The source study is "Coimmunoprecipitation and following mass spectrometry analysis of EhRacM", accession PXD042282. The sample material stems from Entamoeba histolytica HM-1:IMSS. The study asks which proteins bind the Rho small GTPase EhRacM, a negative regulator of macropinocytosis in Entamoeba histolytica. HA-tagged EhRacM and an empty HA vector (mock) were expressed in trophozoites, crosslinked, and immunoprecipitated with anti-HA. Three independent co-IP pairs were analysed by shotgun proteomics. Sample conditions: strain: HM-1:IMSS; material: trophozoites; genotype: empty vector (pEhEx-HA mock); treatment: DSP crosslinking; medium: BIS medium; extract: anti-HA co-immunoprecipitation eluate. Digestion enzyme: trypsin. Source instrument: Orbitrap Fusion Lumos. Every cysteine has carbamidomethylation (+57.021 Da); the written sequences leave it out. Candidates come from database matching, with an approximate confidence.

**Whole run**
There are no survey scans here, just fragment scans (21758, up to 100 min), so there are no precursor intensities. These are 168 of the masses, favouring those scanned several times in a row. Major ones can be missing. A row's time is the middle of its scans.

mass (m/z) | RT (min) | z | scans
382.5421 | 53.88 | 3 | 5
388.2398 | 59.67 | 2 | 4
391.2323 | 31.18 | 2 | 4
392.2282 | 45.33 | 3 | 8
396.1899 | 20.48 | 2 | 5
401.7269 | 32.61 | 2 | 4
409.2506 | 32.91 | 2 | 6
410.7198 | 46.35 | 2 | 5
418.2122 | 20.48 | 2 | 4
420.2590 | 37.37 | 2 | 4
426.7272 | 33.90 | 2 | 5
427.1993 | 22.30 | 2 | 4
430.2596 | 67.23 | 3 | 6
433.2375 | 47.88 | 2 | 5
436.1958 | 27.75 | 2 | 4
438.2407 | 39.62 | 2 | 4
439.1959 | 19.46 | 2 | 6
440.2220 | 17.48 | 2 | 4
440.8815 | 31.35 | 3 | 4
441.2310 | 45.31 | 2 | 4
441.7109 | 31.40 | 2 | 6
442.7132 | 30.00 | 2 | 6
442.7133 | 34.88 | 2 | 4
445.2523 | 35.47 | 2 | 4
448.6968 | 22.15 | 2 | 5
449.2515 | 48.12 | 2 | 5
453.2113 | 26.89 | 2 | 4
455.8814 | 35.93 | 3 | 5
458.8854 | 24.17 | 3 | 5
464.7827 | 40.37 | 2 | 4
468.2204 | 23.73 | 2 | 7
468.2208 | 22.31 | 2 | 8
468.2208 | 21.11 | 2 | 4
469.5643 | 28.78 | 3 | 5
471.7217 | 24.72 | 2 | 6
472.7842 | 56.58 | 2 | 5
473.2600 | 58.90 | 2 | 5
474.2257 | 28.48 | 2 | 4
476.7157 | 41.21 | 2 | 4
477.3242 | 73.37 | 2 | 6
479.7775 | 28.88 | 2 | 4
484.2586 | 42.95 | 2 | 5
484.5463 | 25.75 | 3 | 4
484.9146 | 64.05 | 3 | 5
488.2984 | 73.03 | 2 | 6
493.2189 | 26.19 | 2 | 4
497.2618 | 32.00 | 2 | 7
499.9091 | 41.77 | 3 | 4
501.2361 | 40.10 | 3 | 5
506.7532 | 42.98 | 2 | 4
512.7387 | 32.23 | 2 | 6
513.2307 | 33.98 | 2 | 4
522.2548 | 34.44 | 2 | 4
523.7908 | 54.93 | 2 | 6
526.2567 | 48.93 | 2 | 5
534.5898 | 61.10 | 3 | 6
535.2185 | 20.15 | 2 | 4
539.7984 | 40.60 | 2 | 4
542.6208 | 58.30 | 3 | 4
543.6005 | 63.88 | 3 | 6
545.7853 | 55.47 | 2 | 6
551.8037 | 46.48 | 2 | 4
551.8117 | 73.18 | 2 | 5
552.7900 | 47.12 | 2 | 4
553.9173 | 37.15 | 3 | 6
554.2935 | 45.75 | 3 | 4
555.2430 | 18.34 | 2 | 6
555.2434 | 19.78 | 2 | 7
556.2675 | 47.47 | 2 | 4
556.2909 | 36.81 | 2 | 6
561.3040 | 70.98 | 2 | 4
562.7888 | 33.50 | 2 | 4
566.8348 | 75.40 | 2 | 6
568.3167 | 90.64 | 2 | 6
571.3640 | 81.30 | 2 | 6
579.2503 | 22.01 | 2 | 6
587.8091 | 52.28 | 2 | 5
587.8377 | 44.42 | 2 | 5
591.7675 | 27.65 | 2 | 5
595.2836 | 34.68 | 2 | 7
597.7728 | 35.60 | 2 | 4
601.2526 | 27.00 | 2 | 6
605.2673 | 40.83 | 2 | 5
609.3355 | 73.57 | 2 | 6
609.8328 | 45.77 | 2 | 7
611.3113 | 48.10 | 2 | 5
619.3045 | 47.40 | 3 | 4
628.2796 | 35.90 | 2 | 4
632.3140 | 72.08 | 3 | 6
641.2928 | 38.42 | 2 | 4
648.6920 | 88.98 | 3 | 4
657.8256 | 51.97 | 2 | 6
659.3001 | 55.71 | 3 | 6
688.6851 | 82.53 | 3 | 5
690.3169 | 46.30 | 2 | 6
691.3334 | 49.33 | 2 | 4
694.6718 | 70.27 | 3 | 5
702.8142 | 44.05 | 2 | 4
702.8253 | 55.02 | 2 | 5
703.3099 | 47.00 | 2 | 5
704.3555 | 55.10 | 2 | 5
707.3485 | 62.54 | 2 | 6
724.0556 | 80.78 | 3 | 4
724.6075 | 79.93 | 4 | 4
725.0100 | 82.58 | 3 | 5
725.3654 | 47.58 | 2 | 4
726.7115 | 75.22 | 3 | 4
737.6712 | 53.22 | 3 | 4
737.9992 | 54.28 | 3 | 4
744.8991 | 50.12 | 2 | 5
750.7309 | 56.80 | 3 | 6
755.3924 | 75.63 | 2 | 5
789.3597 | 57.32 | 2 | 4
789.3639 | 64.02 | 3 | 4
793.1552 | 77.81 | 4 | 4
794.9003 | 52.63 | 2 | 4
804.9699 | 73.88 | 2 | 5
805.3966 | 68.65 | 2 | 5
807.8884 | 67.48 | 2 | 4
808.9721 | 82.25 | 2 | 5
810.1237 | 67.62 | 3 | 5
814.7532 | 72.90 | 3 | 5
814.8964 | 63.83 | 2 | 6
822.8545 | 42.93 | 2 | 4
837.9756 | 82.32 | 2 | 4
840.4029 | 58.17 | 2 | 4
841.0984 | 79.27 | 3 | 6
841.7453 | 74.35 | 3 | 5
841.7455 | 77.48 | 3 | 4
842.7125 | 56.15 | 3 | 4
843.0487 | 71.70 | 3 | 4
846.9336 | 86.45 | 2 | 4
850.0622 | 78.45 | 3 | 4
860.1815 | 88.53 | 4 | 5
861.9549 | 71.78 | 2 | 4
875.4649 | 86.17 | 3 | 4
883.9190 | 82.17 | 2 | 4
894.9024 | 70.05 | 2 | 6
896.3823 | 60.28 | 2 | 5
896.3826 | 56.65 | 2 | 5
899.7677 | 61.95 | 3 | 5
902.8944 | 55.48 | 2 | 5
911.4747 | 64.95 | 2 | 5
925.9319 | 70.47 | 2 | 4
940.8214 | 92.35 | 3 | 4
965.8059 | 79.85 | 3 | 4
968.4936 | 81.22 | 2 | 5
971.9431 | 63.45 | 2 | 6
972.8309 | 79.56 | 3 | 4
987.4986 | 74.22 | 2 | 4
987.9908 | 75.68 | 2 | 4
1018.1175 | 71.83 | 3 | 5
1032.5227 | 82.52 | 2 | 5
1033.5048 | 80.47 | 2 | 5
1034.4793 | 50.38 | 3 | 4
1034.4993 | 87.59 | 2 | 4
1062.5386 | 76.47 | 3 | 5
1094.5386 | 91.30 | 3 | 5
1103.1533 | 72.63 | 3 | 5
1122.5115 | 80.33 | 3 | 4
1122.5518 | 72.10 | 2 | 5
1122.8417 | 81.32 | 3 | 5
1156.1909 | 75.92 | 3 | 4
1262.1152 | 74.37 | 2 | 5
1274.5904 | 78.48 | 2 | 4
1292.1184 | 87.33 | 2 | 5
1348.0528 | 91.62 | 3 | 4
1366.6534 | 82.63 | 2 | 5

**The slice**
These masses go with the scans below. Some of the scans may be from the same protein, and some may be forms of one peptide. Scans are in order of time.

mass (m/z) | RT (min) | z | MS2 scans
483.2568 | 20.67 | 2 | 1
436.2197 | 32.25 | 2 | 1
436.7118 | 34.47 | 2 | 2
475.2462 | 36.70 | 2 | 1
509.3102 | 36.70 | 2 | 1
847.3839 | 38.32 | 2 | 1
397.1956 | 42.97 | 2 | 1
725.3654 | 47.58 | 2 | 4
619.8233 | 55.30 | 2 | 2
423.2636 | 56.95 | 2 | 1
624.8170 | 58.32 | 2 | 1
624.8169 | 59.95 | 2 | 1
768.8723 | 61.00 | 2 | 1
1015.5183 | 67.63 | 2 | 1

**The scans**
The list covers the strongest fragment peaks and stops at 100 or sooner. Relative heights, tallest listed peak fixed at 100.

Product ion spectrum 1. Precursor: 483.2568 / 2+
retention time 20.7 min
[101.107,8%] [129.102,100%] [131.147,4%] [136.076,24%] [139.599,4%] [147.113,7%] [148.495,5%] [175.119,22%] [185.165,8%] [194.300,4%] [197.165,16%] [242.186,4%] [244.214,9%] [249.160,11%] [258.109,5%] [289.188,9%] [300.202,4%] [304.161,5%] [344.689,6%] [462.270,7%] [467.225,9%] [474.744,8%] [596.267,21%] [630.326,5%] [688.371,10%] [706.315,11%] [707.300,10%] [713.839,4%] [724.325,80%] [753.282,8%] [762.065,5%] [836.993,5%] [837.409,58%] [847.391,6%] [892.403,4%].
Candidate peptides:
* KIQEYER	almost certain, 99%
Source protein: a variant or close relative of TLDc domain-containing protein (EHI_201420, B1N569)
Marked peaks: 724.325 [y5], 837.409 [y6], 136.076 [imm Y], 175.119 [y1], 596.267 [y4], 706.315 [y5-H2O], 707.300 [y5-NH3], 467.225 [y3], 474.744 [precursor-NH3 2+], 101.107 [a1], 304.161 [y2], 258.109 [internal QE], 242.186 [b2]

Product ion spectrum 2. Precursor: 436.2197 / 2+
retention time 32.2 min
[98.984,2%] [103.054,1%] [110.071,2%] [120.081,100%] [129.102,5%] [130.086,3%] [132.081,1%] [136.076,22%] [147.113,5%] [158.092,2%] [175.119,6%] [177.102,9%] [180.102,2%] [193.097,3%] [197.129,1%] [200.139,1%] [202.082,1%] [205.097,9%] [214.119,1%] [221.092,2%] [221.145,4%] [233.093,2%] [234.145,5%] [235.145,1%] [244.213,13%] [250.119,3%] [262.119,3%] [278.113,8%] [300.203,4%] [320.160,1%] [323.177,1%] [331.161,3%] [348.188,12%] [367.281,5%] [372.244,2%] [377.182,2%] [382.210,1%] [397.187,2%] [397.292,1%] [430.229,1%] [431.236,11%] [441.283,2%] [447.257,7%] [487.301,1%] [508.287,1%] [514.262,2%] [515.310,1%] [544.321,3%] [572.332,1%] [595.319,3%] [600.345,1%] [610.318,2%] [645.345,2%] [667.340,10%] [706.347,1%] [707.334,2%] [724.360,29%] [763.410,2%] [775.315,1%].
Candidate peptides:
* FGGYVNSK	almost certain, 99%
Source protein: TLDc domain-containing protein (EHI_201420, B1N569)
Marked peaks: 120.081 [imm F], 724.360 [y7], 136.076 [imm Y], 348.188 [y3], 667.340 [y6], 205.097 [b2], 177.102 [a2], 278.113 [internal GGY], 447.257 [y4], 234.145 [y2], 129.102 [y1-H2O], 147.113 [y1], 331.161 [y3-NH3], 262.119 [b3], 193.097 [internal GY-CO], 130.086 [y1-NH3], 610.318 [y5], 707.334 [y7-NH3], 377.182 [internal YVN], 221.092 [internal GY], 706.347 [y7-H2O], 214.119 [internal VN], 320.160 [internal GYV], 430.229 [y4-NH3], 202.082 [internal NS]

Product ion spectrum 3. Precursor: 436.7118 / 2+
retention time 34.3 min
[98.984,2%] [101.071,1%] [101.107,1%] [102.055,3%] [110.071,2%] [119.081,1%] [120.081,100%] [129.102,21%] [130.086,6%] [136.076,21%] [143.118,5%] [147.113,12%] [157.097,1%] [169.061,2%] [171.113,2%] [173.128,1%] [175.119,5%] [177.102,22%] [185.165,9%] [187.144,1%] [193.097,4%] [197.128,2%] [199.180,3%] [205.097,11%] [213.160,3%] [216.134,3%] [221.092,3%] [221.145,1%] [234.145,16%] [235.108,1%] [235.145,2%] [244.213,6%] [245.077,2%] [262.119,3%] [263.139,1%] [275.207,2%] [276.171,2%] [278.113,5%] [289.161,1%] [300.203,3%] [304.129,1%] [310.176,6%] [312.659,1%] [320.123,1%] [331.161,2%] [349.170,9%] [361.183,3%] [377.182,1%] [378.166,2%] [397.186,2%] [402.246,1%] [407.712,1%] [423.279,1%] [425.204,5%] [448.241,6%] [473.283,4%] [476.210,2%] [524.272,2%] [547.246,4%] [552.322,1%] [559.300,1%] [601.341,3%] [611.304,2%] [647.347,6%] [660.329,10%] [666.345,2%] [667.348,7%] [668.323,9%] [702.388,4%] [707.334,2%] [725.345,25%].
Relative to scan 2, the neutral mass is about 0.98 Da heavier. The peaks in common include that scan's b2, b3, y1 and y2. Moved by the same mass: that scan's y3 to 349.170, y4 to 448.241, y5 to 611.304, y6 to 668.323, y7 to 725.345.
Candidate peptides:
* FGGYVN[Deamidated]SK	almost certain, 99%
Source protein: TLDc domain-containing protein (EHI_201420, B1N569)
Marked peaks: 120.081 [imm F], 725.345 [y7], 177.102 [a2], 129.102 [y1-H2O], 136.076 [imm Y], 234.145 [y2], 147.113 [y1], 205.097 [b2], 668.323 [y6], 349.170 [y3], 130.086 [y1-NH3], 448.241 [y4], 278.113 [internal GGY], 193.097 [internal GY-CO], 262.119 [b3], 221.092 [internal GY], 216.134 [y2-H2O], 235.145 [internal YV-CO], 611.304 [y5], 331.161 [y3-H2O], 378.166 [internal YVN[Deamidated]], 707.334 [y7-H2O], 101.107 [imm K], 263.139 [internal YV], 377.182 [internal GGYV]

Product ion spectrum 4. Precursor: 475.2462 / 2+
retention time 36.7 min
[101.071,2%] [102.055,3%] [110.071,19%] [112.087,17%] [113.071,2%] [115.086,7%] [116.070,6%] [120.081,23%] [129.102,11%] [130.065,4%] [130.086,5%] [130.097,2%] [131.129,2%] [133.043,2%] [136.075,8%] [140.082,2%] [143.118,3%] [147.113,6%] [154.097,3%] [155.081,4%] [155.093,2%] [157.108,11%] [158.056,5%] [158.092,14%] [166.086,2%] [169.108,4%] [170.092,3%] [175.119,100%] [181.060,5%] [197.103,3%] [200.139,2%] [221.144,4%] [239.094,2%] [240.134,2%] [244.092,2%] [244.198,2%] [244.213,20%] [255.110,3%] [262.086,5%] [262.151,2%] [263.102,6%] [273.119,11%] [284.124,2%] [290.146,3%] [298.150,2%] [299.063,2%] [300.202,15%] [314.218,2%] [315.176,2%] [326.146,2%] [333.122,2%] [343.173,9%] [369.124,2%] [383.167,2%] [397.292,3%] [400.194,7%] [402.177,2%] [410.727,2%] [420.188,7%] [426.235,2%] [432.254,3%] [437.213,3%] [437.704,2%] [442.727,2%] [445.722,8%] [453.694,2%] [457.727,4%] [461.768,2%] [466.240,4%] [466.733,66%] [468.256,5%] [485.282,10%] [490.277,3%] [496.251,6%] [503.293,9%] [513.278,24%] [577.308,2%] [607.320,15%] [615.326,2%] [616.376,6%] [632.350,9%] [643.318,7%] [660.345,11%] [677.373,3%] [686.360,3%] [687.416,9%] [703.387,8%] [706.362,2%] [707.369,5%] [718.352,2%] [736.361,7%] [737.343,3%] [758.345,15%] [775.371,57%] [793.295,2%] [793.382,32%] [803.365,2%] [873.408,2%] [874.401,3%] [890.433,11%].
Candidate peptides:
* RGEGIFDR	almost certain, 99%
Source protein: TLDc domain-containing protein (EHI_201420, B1N569)
Marked peaks: 175.119 [y1], 466.733 [precursor-NH3 2+], 775.371 [b7], 793.382 [y7], 513.278 [b5], 120.081 [imm F], 112.087 [imm R-NH3], 758.345 [b7-NH3], 607.320 [y5], 158.092 [y1-NH3], 157.108 [y1-H2O], 273.119 [y2-NH3], 660.345 [b6], 485.282 [a5], 632.350 [a6], 343.173 [b3], 736.361 [y6], 420.188 [y3-NH3], 643.318 [b6-NH3], 400.194 [b4], 263.102 [internal FD], 496.251 [b5-NH3], 466.240 [precursor-H2O 2+], 197.103 [b2-NH3], 102.055 [imm E], 437.213 [y3], 290.146 [y2], 315.176 [a3], 326.146 [b3-NH3], 244.092 [internal GEG], 383.167 [b4-NH3], 718.352 [y6-H2O]

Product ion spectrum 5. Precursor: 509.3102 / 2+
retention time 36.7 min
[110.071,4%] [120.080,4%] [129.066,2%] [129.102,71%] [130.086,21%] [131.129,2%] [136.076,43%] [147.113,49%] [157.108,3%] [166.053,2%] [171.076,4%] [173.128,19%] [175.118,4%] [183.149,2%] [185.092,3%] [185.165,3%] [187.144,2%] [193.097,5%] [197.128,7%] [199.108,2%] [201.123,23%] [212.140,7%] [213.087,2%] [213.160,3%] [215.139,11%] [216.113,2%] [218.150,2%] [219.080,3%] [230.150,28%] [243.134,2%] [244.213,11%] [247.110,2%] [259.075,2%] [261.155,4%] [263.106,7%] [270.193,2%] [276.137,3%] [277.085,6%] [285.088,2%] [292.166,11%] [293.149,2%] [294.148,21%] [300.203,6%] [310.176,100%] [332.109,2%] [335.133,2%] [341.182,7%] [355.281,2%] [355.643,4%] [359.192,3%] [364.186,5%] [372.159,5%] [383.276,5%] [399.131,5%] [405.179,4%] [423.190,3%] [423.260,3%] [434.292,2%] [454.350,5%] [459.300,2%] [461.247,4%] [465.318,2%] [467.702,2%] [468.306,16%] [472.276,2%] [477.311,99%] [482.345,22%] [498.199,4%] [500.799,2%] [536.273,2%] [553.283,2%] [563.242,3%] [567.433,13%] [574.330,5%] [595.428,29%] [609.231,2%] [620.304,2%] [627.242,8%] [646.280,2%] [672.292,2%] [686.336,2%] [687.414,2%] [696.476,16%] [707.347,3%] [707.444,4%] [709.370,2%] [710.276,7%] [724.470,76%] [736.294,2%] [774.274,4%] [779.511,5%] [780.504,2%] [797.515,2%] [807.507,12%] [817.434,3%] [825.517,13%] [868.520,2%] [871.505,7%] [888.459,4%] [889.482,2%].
Candidate peptides:
* RIIVIEM[Oxidation]K	almost certain, 99%
Source protein: TLDc domain-containing protein (EHI_201420, B1N569)
Marked peaks: 477.311 [precursor-CH4SO 2+], 724.470 [b6], 129.102 [y1-H2O], 147.113 [y1], 595.428 [b5], 230.150 [y2-CH4SO], 482.345 [b4], 130.086 [y1-NH3], 294.148 [y2], 696.476 [a6], 567.433 [a5], 807.507 [b7-CH4SO], 871.505 [b7], 383.276 [b3], 454.350 [a4], 707.444 [b6-NH3], 405.179 [y3-H2O], 359.192 [y3-CH4SO], 423.190 [y3], 276.137 [y2-H2O], 536.273 [y4], 472.276 [y4-CH4SO], 500.799 [precursor-NH3 2+], 355.281 [a3], 270.193 [b2], 465.318 [b4-NH3], 797.515 [y7-CH4SO]

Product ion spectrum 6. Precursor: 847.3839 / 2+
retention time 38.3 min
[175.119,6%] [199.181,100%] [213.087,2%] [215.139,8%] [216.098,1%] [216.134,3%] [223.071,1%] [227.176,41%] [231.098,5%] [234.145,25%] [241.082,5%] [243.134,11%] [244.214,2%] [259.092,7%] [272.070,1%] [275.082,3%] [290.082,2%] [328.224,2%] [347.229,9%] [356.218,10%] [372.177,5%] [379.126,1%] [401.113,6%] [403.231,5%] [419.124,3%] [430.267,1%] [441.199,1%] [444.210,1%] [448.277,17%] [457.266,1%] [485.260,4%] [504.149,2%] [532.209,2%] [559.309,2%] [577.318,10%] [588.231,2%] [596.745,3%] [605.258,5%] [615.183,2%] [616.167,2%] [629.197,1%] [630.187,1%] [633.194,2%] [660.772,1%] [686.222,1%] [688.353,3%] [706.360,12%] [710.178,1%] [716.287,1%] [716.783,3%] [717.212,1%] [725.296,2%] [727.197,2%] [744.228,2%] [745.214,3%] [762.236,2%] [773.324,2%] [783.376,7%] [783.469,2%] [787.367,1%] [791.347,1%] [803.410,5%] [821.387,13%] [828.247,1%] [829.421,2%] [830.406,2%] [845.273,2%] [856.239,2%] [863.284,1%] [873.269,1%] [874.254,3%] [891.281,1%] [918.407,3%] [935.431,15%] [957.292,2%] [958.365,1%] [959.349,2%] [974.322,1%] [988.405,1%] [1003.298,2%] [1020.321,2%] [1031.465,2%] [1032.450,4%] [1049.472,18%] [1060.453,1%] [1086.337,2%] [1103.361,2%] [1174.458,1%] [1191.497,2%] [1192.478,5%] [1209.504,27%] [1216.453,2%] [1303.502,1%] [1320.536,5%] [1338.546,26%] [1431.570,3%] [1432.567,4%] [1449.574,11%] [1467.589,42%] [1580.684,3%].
Candidate peptides:
* IIEECNNDEETLSK	almost certain, 99%
Source protein: a variant or close relative of TLDc domain-containing protein (EHI_201420, B1N569)
Marked peaks: 199.181 [a2], 1467.589 [y12], 227.176 [b2], 1209.504 [y10], 1338.546 [y11], 234.145 [y2], 1049.472 [y9], 448.277 [y4], 935.431 [y8], 821.387 [y7], 706.360 [y6], 243.134 [internal IE], 1449.574 [y12-H2O], 577.318 [y5], 356.218 [b3], 347.229 [y3], 215.139 [internal TL], 259.092 [internal EE], 401.113 [internal EEC-H2O], 1192.478 [y10-NH3], 605.258 [y10 2+], 1320.536 [y11-H2O], 372.177 [internal IEE], 241.082 [internal EE-H2O], 231.098 [internal ET], 1032.450 [y9-NH3], 485.260 [b4], 688.353 [y6-H2O], 275.082 [internal CN], 419.124 [internal EEC], 1580.684 [y13], 918.407 [y8-NH3], 216.134 [y2-H2O], 596.745 [y10-NH3 2+], 559.309 [y5-H2O], 290.082 [internal EC], 532.209 [internal IEEC], 1031.465 [y9-H2O], 504.149 [internal CNND], 1191.497 [y10-H2O], 328.224 [a3], 213.087 [internal ET-H2O], 725.296 [y12-H2O 2+], 430.267 [y4-H2O], 457.266 [a4], 660.772 [y11-H2O 2+], 272.070 [internal EC-H2O], 988.405 [b8]

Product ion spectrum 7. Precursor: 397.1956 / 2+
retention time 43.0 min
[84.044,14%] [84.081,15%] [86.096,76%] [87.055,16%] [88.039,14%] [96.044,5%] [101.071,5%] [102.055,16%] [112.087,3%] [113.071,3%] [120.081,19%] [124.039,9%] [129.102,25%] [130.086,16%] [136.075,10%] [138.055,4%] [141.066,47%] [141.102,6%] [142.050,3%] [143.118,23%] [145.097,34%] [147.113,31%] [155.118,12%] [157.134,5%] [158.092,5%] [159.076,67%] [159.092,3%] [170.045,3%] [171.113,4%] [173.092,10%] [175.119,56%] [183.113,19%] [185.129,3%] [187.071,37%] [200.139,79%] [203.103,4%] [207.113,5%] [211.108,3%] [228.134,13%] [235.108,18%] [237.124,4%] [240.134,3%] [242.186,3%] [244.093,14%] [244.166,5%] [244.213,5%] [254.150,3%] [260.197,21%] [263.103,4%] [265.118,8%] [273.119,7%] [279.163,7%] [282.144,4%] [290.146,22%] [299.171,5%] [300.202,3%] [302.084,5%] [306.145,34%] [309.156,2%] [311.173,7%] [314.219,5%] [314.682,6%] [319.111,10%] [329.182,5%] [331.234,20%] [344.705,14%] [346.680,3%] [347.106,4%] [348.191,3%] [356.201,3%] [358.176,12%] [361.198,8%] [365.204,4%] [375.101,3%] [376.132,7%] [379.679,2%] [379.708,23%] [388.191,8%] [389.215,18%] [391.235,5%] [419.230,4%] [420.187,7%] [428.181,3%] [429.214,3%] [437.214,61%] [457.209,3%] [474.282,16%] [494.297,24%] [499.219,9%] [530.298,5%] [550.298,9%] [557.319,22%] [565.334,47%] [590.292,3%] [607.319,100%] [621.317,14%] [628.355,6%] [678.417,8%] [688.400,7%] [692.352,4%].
Relative to scan 4, the neutral mass is about 156.10 Da lighter. The peaks in common include scan 4's y1, y2, y3 and y5. Moved by the same mass: scan 4's b3 to 187.071 (b2 here), b4 to 244.093 (b3 here).
Candidate peptides:
* GEGIFDR	highly likely, 95%
Source protein: TLDc domain-containing protein (EHI_201420, B1N569)
Marked peaks: 607.319 [y5], 86.096 [imm L/I], 159.076 [a2], 437.214 [y3], 175.119 [y1], 187.071 [b2], 290.146 [y2], 120.081 [imm F], 102.055 [imm E], 244.093 [b3], 88.039 [imm D], 84.044 [imm E-H2O], 550.298 [y4], 388.191 [precursor-H2O 2+], 420.187 [y3-NH3], 273.119 [y2-NH3], 158.092 [y1-NH3], 112.087 [imm R-NH3], 590.292 [y5-NH3]
Probably mixed in: NLAYAIK (2+, m/z 396.73): 147.113 [y1], 228.134 [b2], 260.197 [y2], 299.171 [b3], 331.234 [y3], 494.297 [y4], 565.334 [y5], 678.417 [y6]

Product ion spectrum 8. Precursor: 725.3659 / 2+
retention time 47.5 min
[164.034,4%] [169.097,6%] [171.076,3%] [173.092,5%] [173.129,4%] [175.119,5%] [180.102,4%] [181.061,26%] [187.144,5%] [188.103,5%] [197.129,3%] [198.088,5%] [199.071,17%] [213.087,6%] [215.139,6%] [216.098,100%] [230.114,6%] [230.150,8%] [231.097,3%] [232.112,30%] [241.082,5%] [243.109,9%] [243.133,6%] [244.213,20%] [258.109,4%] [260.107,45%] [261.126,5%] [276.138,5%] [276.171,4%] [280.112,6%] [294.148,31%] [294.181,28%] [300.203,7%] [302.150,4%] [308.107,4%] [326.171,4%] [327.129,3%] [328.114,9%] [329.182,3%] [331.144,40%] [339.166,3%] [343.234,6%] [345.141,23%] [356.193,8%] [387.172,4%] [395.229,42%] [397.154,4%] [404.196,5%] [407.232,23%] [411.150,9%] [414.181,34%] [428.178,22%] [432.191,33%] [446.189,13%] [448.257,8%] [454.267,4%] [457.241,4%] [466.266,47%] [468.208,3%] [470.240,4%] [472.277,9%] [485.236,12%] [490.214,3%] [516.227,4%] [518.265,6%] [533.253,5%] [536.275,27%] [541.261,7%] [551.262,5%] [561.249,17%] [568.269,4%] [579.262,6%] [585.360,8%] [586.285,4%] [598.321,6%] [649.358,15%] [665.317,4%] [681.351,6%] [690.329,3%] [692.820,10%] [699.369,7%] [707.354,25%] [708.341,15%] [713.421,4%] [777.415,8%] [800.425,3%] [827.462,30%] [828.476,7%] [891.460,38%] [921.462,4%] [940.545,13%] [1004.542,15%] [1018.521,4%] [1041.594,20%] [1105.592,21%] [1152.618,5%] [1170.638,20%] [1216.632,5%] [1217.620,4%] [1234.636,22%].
Candidate peptides:
* SQETINQIEIM[Oxidation]K	almost certain, 99%
Source protein: TLDc domain-containing protein (EHI_201420, B1N569)
Marked peaks: 216.098 [b2], 891.460 [y7], 294.148 [y2], 827.462 [y7-CH4SO], 536.275 [y4], 345.141 [b3], 407.232 [y3], 428.178 [b4-H2O], 1234.636 [y10], 1105.592 [y9], 1170.638 [y10-CH4SO], 1041.594 [y9-CH4SO], 199.071 [b2-NH3], 1004.542 [y8], 649.358 [y5], 940.545 [y8-CH4SO], 446.189 [b4], 485.236 [internal NQIE], 472.277 [y4-CH4SO], 328.114 [b3-NH3], 230.150 [y2-CH4SO], 585.360 [y5-CH4SO], 356.193 [internal INQ], 777.415 [y6], 541.261 [b5-H2O], 343.234 [y3-CH4SO], 518.265 [y4-H2O], 188.103 [a2], 276.138 [y2-H2O], 198.088 [b2-H2O], 1216.632 [y10-H2O], 457.241 [internal TINQ], 713.421 [y6-CH4SO], 329.182 [internal TIN], 327.129 [b3-H2O]

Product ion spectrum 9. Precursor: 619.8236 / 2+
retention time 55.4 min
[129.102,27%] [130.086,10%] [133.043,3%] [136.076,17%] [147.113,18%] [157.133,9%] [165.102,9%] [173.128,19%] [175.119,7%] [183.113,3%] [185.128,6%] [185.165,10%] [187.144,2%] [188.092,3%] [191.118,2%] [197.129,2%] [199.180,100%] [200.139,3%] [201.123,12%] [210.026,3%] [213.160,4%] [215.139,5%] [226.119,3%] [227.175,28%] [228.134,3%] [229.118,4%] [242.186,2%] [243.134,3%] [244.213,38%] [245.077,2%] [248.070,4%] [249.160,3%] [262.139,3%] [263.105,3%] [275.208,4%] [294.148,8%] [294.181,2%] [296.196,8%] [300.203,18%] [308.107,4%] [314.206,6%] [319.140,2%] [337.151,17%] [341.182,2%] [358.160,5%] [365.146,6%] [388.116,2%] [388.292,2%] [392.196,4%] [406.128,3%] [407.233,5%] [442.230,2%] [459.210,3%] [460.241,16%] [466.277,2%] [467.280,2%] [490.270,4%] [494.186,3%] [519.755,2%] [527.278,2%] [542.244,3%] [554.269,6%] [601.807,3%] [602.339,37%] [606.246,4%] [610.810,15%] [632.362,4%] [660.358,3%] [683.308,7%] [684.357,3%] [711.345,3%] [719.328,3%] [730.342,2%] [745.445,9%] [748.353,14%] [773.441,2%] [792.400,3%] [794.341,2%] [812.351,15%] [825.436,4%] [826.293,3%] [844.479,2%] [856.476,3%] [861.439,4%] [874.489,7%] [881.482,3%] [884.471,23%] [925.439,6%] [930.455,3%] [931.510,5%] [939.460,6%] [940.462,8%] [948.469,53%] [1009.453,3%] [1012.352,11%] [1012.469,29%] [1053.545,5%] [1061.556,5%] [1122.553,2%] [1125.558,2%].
Candidate peptides:
* IISIEEM[Oxidation]IM[Oxidation]K	almost certain, 99%
Source protein: TLDc domain-containing protein (EHI_201420, B1N569)
Marked peaks: 199.180 [a2], 948.469 [y8-CH4SO], 1012.469 [y8], 227.175 [b2], 129.102 [y1-H2O], 147.113 [y1], 812.351 [y6], 610.810 [precursor-H2O 2+], 748.353 [y6-CH4SO], 130.086 [y1-NH3], 296.196 [b3-H2O], 294.148 [y2], 683.308 [y5], 314.206 [b3], 554.269 [y4], 925.439 [y7], 1061.556 [y9-CH4SO], 407.233 [y3], 490.270 [y4-CH4SO], 861.439 [y7-CH4SO], 459.210 [internal SIEE], 406.128 [internal EEM[Oxidation]], 794.341 [y6-H2O], 1125.558 [y9], 388.116 [internal EEM[Oxidation]-H2O]

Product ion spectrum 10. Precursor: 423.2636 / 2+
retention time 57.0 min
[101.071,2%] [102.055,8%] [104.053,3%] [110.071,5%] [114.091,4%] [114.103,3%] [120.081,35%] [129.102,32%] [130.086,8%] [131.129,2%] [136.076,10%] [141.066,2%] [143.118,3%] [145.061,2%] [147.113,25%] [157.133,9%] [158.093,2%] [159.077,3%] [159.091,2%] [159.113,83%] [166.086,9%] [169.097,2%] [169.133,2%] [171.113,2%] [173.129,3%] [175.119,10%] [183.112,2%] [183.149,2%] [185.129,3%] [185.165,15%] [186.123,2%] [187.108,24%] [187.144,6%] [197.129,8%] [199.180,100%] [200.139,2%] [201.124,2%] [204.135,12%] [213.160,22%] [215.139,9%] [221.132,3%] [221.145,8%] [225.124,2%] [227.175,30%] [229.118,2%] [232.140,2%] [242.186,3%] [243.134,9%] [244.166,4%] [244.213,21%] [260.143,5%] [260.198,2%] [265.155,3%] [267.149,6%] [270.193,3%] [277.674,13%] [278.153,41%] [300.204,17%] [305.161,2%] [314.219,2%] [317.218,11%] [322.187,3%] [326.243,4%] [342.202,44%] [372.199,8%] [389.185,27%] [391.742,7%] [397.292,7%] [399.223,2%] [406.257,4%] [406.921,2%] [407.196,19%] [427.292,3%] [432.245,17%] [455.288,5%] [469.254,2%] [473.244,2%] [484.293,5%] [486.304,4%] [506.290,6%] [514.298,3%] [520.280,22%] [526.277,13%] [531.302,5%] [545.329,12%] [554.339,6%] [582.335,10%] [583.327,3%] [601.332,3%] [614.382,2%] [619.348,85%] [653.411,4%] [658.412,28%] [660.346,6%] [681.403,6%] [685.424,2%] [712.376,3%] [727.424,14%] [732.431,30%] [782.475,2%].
Candidate peptides:
* IIVIEMK	almost certain, 98%
Source protein: TLDc domain-containing protein (EHI_201420, B1N569)
Marked peaks: 199.180 [a2], 619.348 [y5], 342.202 [internal VIE], 278.153 [y2], 129.102 [y1-H2O], 732.431 [y6], 227.175 [b2], 389.185 [y3-H2O], 147.113 [y1], 520.280 [y4], 407.196 [y3], 130.086 [y1-NH3], 102.055 [imm E], 681.403 [b6-H2O], 455.288 [internal IVIE], 260.143 [y2-H2O], 326.243 [b3], 601.332 [y5-H2O], 104.053 [imm M], 473.244 [internal VIEM]

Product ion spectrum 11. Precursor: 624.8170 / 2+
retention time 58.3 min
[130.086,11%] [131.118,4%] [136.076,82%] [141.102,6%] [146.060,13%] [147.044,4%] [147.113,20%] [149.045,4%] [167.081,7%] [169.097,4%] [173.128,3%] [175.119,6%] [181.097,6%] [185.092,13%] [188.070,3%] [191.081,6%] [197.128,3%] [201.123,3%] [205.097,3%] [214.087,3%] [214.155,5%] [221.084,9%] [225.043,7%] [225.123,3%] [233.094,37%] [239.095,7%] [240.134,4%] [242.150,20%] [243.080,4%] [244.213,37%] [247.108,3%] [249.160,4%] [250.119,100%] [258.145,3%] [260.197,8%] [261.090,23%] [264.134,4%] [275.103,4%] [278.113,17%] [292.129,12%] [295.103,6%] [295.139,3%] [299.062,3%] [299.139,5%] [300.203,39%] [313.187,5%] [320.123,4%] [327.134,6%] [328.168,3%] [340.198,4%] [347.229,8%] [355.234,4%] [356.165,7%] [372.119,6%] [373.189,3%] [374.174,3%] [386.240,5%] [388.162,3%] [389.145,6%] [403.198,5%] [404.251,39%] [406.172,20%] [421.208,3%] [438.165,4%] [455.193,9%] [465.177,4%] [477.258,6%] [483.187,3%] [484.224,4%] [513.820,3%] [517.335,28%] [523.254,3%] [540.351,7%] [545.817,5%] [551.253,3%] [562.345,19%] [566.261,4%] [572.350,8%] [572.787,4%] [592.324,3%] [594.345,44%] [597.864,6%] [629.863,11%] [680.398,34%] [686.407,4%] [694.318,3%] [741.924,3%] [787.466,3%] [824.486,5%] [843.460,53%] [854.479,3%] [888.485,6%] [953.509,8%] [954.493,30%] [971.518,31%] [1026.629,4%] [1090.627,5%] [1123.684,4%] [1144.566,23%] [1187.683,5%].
Candidate peptides:
* NYQYYLGSIK	more likely than not, 70%
* NYQYYIGSIK	less likely, 30%
Mass alone cannot separate the I and L versions.
Source protein: TLDc domain-containing protein (EHI_201420, B1N569)
Marked peaks (first sequence): 250.119 [a2], 136.076 [imm Y], 843.460 [y7], 404.251 [y4], 680.398 [y6], 971.518 [y8], 954.493 [y8-NH3], 517.335 [y5], 261.090 [b2-NH3], 147.113 [y1], 406.172 [b3], 278.113 [b2], 292.129 [internal YQ], 130.086 [y1-NH3], 455.193 [internal YQY], 260.197 [y2], 347.229 [y3], 953.509 [y8-H2O], 389.145 [b3-NH3], 477.258 [y8-H2O 2+], 327.134 [internal YY], 386.240 [y4-H2O], 299.139 [internal YY-CO], 240.134 [internal LGS-H2O], 264.134 [internal YQ-CO], 388.162 [b3-H2O], 173.128 [internal SI-CO], 258.145 [internal LGS], 421.208 [internal YLGS], 201.123 [internal SI]

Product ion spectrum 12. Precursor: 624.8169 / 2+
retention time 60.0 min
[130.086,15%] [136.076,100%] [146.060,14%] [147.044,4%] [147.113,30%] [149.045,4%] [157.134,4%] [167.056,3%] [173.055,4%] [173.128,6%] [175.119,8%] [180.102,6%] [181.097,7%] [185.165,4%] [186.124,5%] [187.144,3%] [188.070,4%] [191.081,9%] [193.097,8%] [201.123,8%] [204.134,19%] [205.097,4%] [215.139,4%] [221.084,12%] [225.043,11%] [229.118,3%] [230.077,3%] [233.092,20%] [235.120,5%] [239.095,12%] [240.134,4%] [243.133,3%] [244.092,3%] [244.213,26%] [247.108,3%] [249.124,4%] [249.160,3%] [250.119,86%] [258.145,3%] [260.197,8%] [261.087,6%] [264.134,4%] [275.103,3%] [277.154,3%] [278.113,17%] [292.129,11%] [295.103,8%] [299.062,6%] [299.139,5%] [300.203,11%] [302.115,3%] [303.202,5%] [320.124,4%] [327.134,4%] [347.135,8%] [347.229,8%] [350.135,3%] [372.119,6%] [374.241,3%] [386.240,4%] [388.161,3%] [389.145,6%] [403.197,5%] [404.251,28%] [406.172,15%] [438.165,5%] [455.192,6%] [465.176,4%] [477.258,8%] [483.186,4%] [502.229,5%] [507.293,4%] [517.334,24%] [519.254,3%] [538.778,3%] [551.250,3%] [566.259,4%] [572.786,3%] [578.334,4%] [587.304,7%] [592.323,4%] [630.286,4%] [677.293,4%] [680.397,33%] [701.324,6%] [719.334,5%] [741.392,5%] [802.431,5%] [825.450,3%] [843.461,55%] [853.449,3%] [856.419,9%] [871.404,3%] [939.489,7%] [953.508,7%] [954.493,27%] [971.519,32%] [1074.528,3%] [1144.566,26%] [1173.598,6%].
Candidate peptides:
* NYQYYLGSIK	more likely than not, 70%
* NYQYYIGSIK	less likely, 30%
Mass alone cannot separate the I and L versions.
Source protein: TLDc domain-containing protein (EHI_201420, B1N569)
Marked peaks (first sequence): 136.076 [imm Y], 250.119 [a2], 843.461 [y7], 680.397 [y6], 971.519 [y8], 147.113 [y1], 404.251 [y4], 954.493 [y8-NH3], 517.334 [y5], 278.113 [b2], 406.172 [b3], 130.086 [y1-NH3], 292.129 [internal YQ], 201.123 [internal SI], 347.229 [y3], 477.258 [y8-H2O 2+], 260.197 [y2], 953.508 [y8-H2O], 455.192 [internal YQY], 389.145 [b3-NH3], 261.087 [b2-NH3], 173.128 [internal SI-CO], 299.139 [internal YY-CO], 327.134 [internal YY], 240.134 [internal LGS-H2O], 264.134 [internal YQ-CO], 386.240 [y4-H2O], 258.145 [internal LGS], 249.160 [internal YL-CO], 277.154 [internal YL], 825.450 [y7-H2O], 388.161 [b3-H2O]

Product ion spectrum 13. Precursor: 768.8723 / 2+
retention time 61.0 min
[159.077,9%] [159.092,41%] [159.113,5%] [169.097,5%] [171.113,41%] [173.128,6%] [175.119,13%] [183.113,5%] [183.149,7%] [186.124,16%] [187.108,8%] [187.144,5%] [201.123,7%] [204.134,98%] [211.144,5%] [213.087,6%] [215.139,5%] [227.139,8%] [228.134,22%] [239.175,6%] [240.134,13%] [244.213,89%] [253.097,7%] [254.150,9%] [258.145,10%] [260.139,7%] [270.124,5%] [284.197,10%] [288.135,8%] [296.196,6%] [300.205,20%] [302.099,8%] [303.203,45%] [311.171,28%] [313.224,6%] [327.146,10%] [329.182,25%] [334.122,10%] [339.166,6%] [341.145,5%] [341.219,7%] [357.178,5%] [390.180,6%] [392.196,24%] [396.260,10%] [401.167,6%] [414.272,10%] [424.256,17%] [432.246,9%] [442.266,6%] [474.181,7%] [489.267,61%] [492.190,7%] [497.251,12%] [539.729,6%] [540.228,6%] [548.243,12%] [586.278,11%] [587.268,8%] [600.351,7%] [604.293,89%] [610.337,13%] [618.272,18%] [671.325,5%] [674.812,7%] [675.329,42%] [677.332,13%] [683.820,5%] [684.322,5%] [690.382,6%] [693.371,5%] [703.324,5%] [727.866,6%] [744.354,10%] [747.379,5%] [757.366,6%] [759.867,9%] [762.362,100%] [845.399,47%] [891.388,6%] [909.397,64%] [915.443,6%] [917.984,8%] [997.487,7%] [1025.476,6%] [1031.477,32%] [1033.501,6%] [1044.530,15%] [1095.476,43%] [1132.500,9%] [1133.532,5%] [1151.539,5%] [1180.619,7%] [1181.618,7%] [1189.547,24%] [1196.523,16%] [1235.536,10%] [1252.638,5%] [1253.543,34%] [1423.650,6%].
Candidate peptides: unknown

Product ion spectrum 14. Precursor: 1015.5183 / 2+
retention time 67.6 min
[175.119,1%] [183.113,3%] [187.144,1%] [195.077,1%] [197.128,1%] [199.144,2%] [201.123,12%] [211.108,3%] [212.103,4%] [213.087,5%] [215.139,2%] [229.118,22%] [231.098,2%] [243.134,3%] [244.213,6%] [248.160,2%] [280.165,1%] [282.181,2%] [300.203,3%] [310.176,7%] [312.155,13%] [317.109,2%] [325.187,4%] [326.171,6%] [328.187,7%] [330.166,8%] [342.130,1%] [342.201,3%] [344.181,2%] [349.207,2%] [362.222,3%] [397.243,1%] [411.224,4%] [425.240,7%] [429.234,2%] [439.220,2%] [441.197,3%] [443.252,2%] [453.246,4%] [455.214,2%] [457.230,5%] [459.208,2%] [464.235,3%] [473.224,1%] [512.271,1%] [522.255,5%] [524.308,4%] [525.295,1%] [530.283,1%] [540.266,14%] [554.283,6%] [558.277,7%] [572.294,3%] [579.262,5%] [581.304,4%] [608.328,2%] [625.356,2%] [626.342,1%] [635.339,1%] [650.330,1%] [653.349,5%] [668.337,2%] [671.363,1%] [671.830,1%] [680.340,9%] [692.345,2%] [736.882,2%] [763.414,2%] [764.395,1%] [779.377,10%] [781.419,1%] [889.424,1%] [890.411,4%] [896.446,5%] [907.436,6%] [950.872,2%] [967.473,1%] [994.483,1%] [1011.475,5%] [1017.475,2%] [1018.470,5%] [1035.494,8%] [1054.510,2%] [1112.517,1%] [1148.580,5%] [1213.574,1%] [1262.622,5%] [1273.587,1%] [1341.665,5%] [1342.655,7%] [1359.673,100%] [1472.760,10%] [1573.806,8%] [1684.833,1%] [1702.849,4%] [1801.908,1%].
Candidate peptides:
* EVVETLPNIQQSIDDTTK	almost certain, 99%
Source protein: TLDc domain-containing protein (EHI_201420, B1N569)
Marked peaks: 1359.673 [y12], 229.118 [b2], 540.266 [b5-H2O], 312.155 [internal VET-H2O], 201.123 [a2], 779.377 [y7], 1472.760 [y13], 680.340 [y12 2+], 1035.494 [y9], 1573.806 [y14], 330.166 [internal VET], 328.187 [b3], 1342.655 [y12-NH3], 310.176 [b3-H2O], 558.277 [b5], 907.436 [y8], 326.171 [internal ETL-H2O], 1341.665 [y12-H2O], 1018.470 [y9-NH3], 457.230 [b4], 653.349 [b6-H2O], 1148.580 [y10], 213.087 [internal ET-H2O], 1262.622 [y11], 579.262 [y5], 1702.849 [y15], 890.411 [y8-NH3], 212.103 [internal PN], 453.246 [internal PNIQ], 581.304 [internal PNIQQ], 325.187 [internal LPN], 211.108 [b2-H2O], 464.235 [y4], 692.345 [y6], 439.220 [b4-H2O], 344.181 [internal ETL], 736.882 [y13 2+], 231.098 [internal ET], 349.207 [y3], 1017.475 [y9-H2O], 248.160 [y2], 443.252 [internal VETL], 429.234 [a4], 668.337 [internal PNIQQS], 199.144 [internal VV], 215.139 [internal TL], 889.424 [y8-H2O], 671.363 [b6], 530.283 [a5], 197.128 [internal TL-H2O], 187.144 [internal TL-CO], 1684.833 [y15-H2O], 671.830 [y12-NH3 2+], 1801.908 [y16]

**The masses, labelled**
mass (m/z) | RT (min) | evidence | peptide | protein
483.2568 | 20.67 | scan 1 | KIQEYER | a variant or close relative of TLDc domain-containing protein (B1N569)
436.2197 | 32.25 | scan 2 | FGGYVNSK | TLDc domain-containing protein (B1N569)
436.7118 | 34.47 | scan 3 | FGGYVN[Deamidated]SK | TLDc domain-containing protein (B1N569)
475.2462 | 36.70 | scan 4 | RGEGIFDR | TLDc domain-containing protein (B1N569)
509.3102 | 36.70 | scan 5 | RIIVIEM[Oxidation]K | TLDc domain-containing protein (B1N569)
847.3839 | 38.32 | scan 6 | IIEECNNDEETLSK | a variant or close relative of TLDc domain-containing protein (B1N569)
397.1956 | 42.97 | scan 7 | GEGIFDR | TLDc domain-containing protein (B1N569)
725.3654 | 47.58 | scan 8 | SQETINQIEIM[Oxidation]K | TLDc domain-containing protein (B1N569)
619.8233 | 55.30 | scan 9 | IISIEEM[Oxidation]IM[Oxidation]K | TLDc domain-containing protein (B1N569)
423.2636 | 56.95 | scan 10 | IIVIEMK | TLDc domain-containing protein (B1N569)
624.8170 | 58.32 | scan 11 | NYQYYLGSIK (I or L uncertain) | TLDc domain-containing protein (B1N569)
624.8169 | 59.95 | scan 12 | NYQYYLGSIK (I or L uncertain) | TLDc domain-containing protein (B1N569)
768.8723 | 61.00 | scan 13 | unknown | -
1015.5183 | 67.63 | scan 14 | EVVETLPNIQQSIDDTTK | TLDc domain-containing protein (B1N569)

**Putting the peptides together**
- Scans 1, 2, 3, 4, 5, 6, 7, 8, 9, 10, 11, 12 and 14: 11 peptides of TLDc domain-containing protein (EHI_201420, B1N569) or of its close relatives.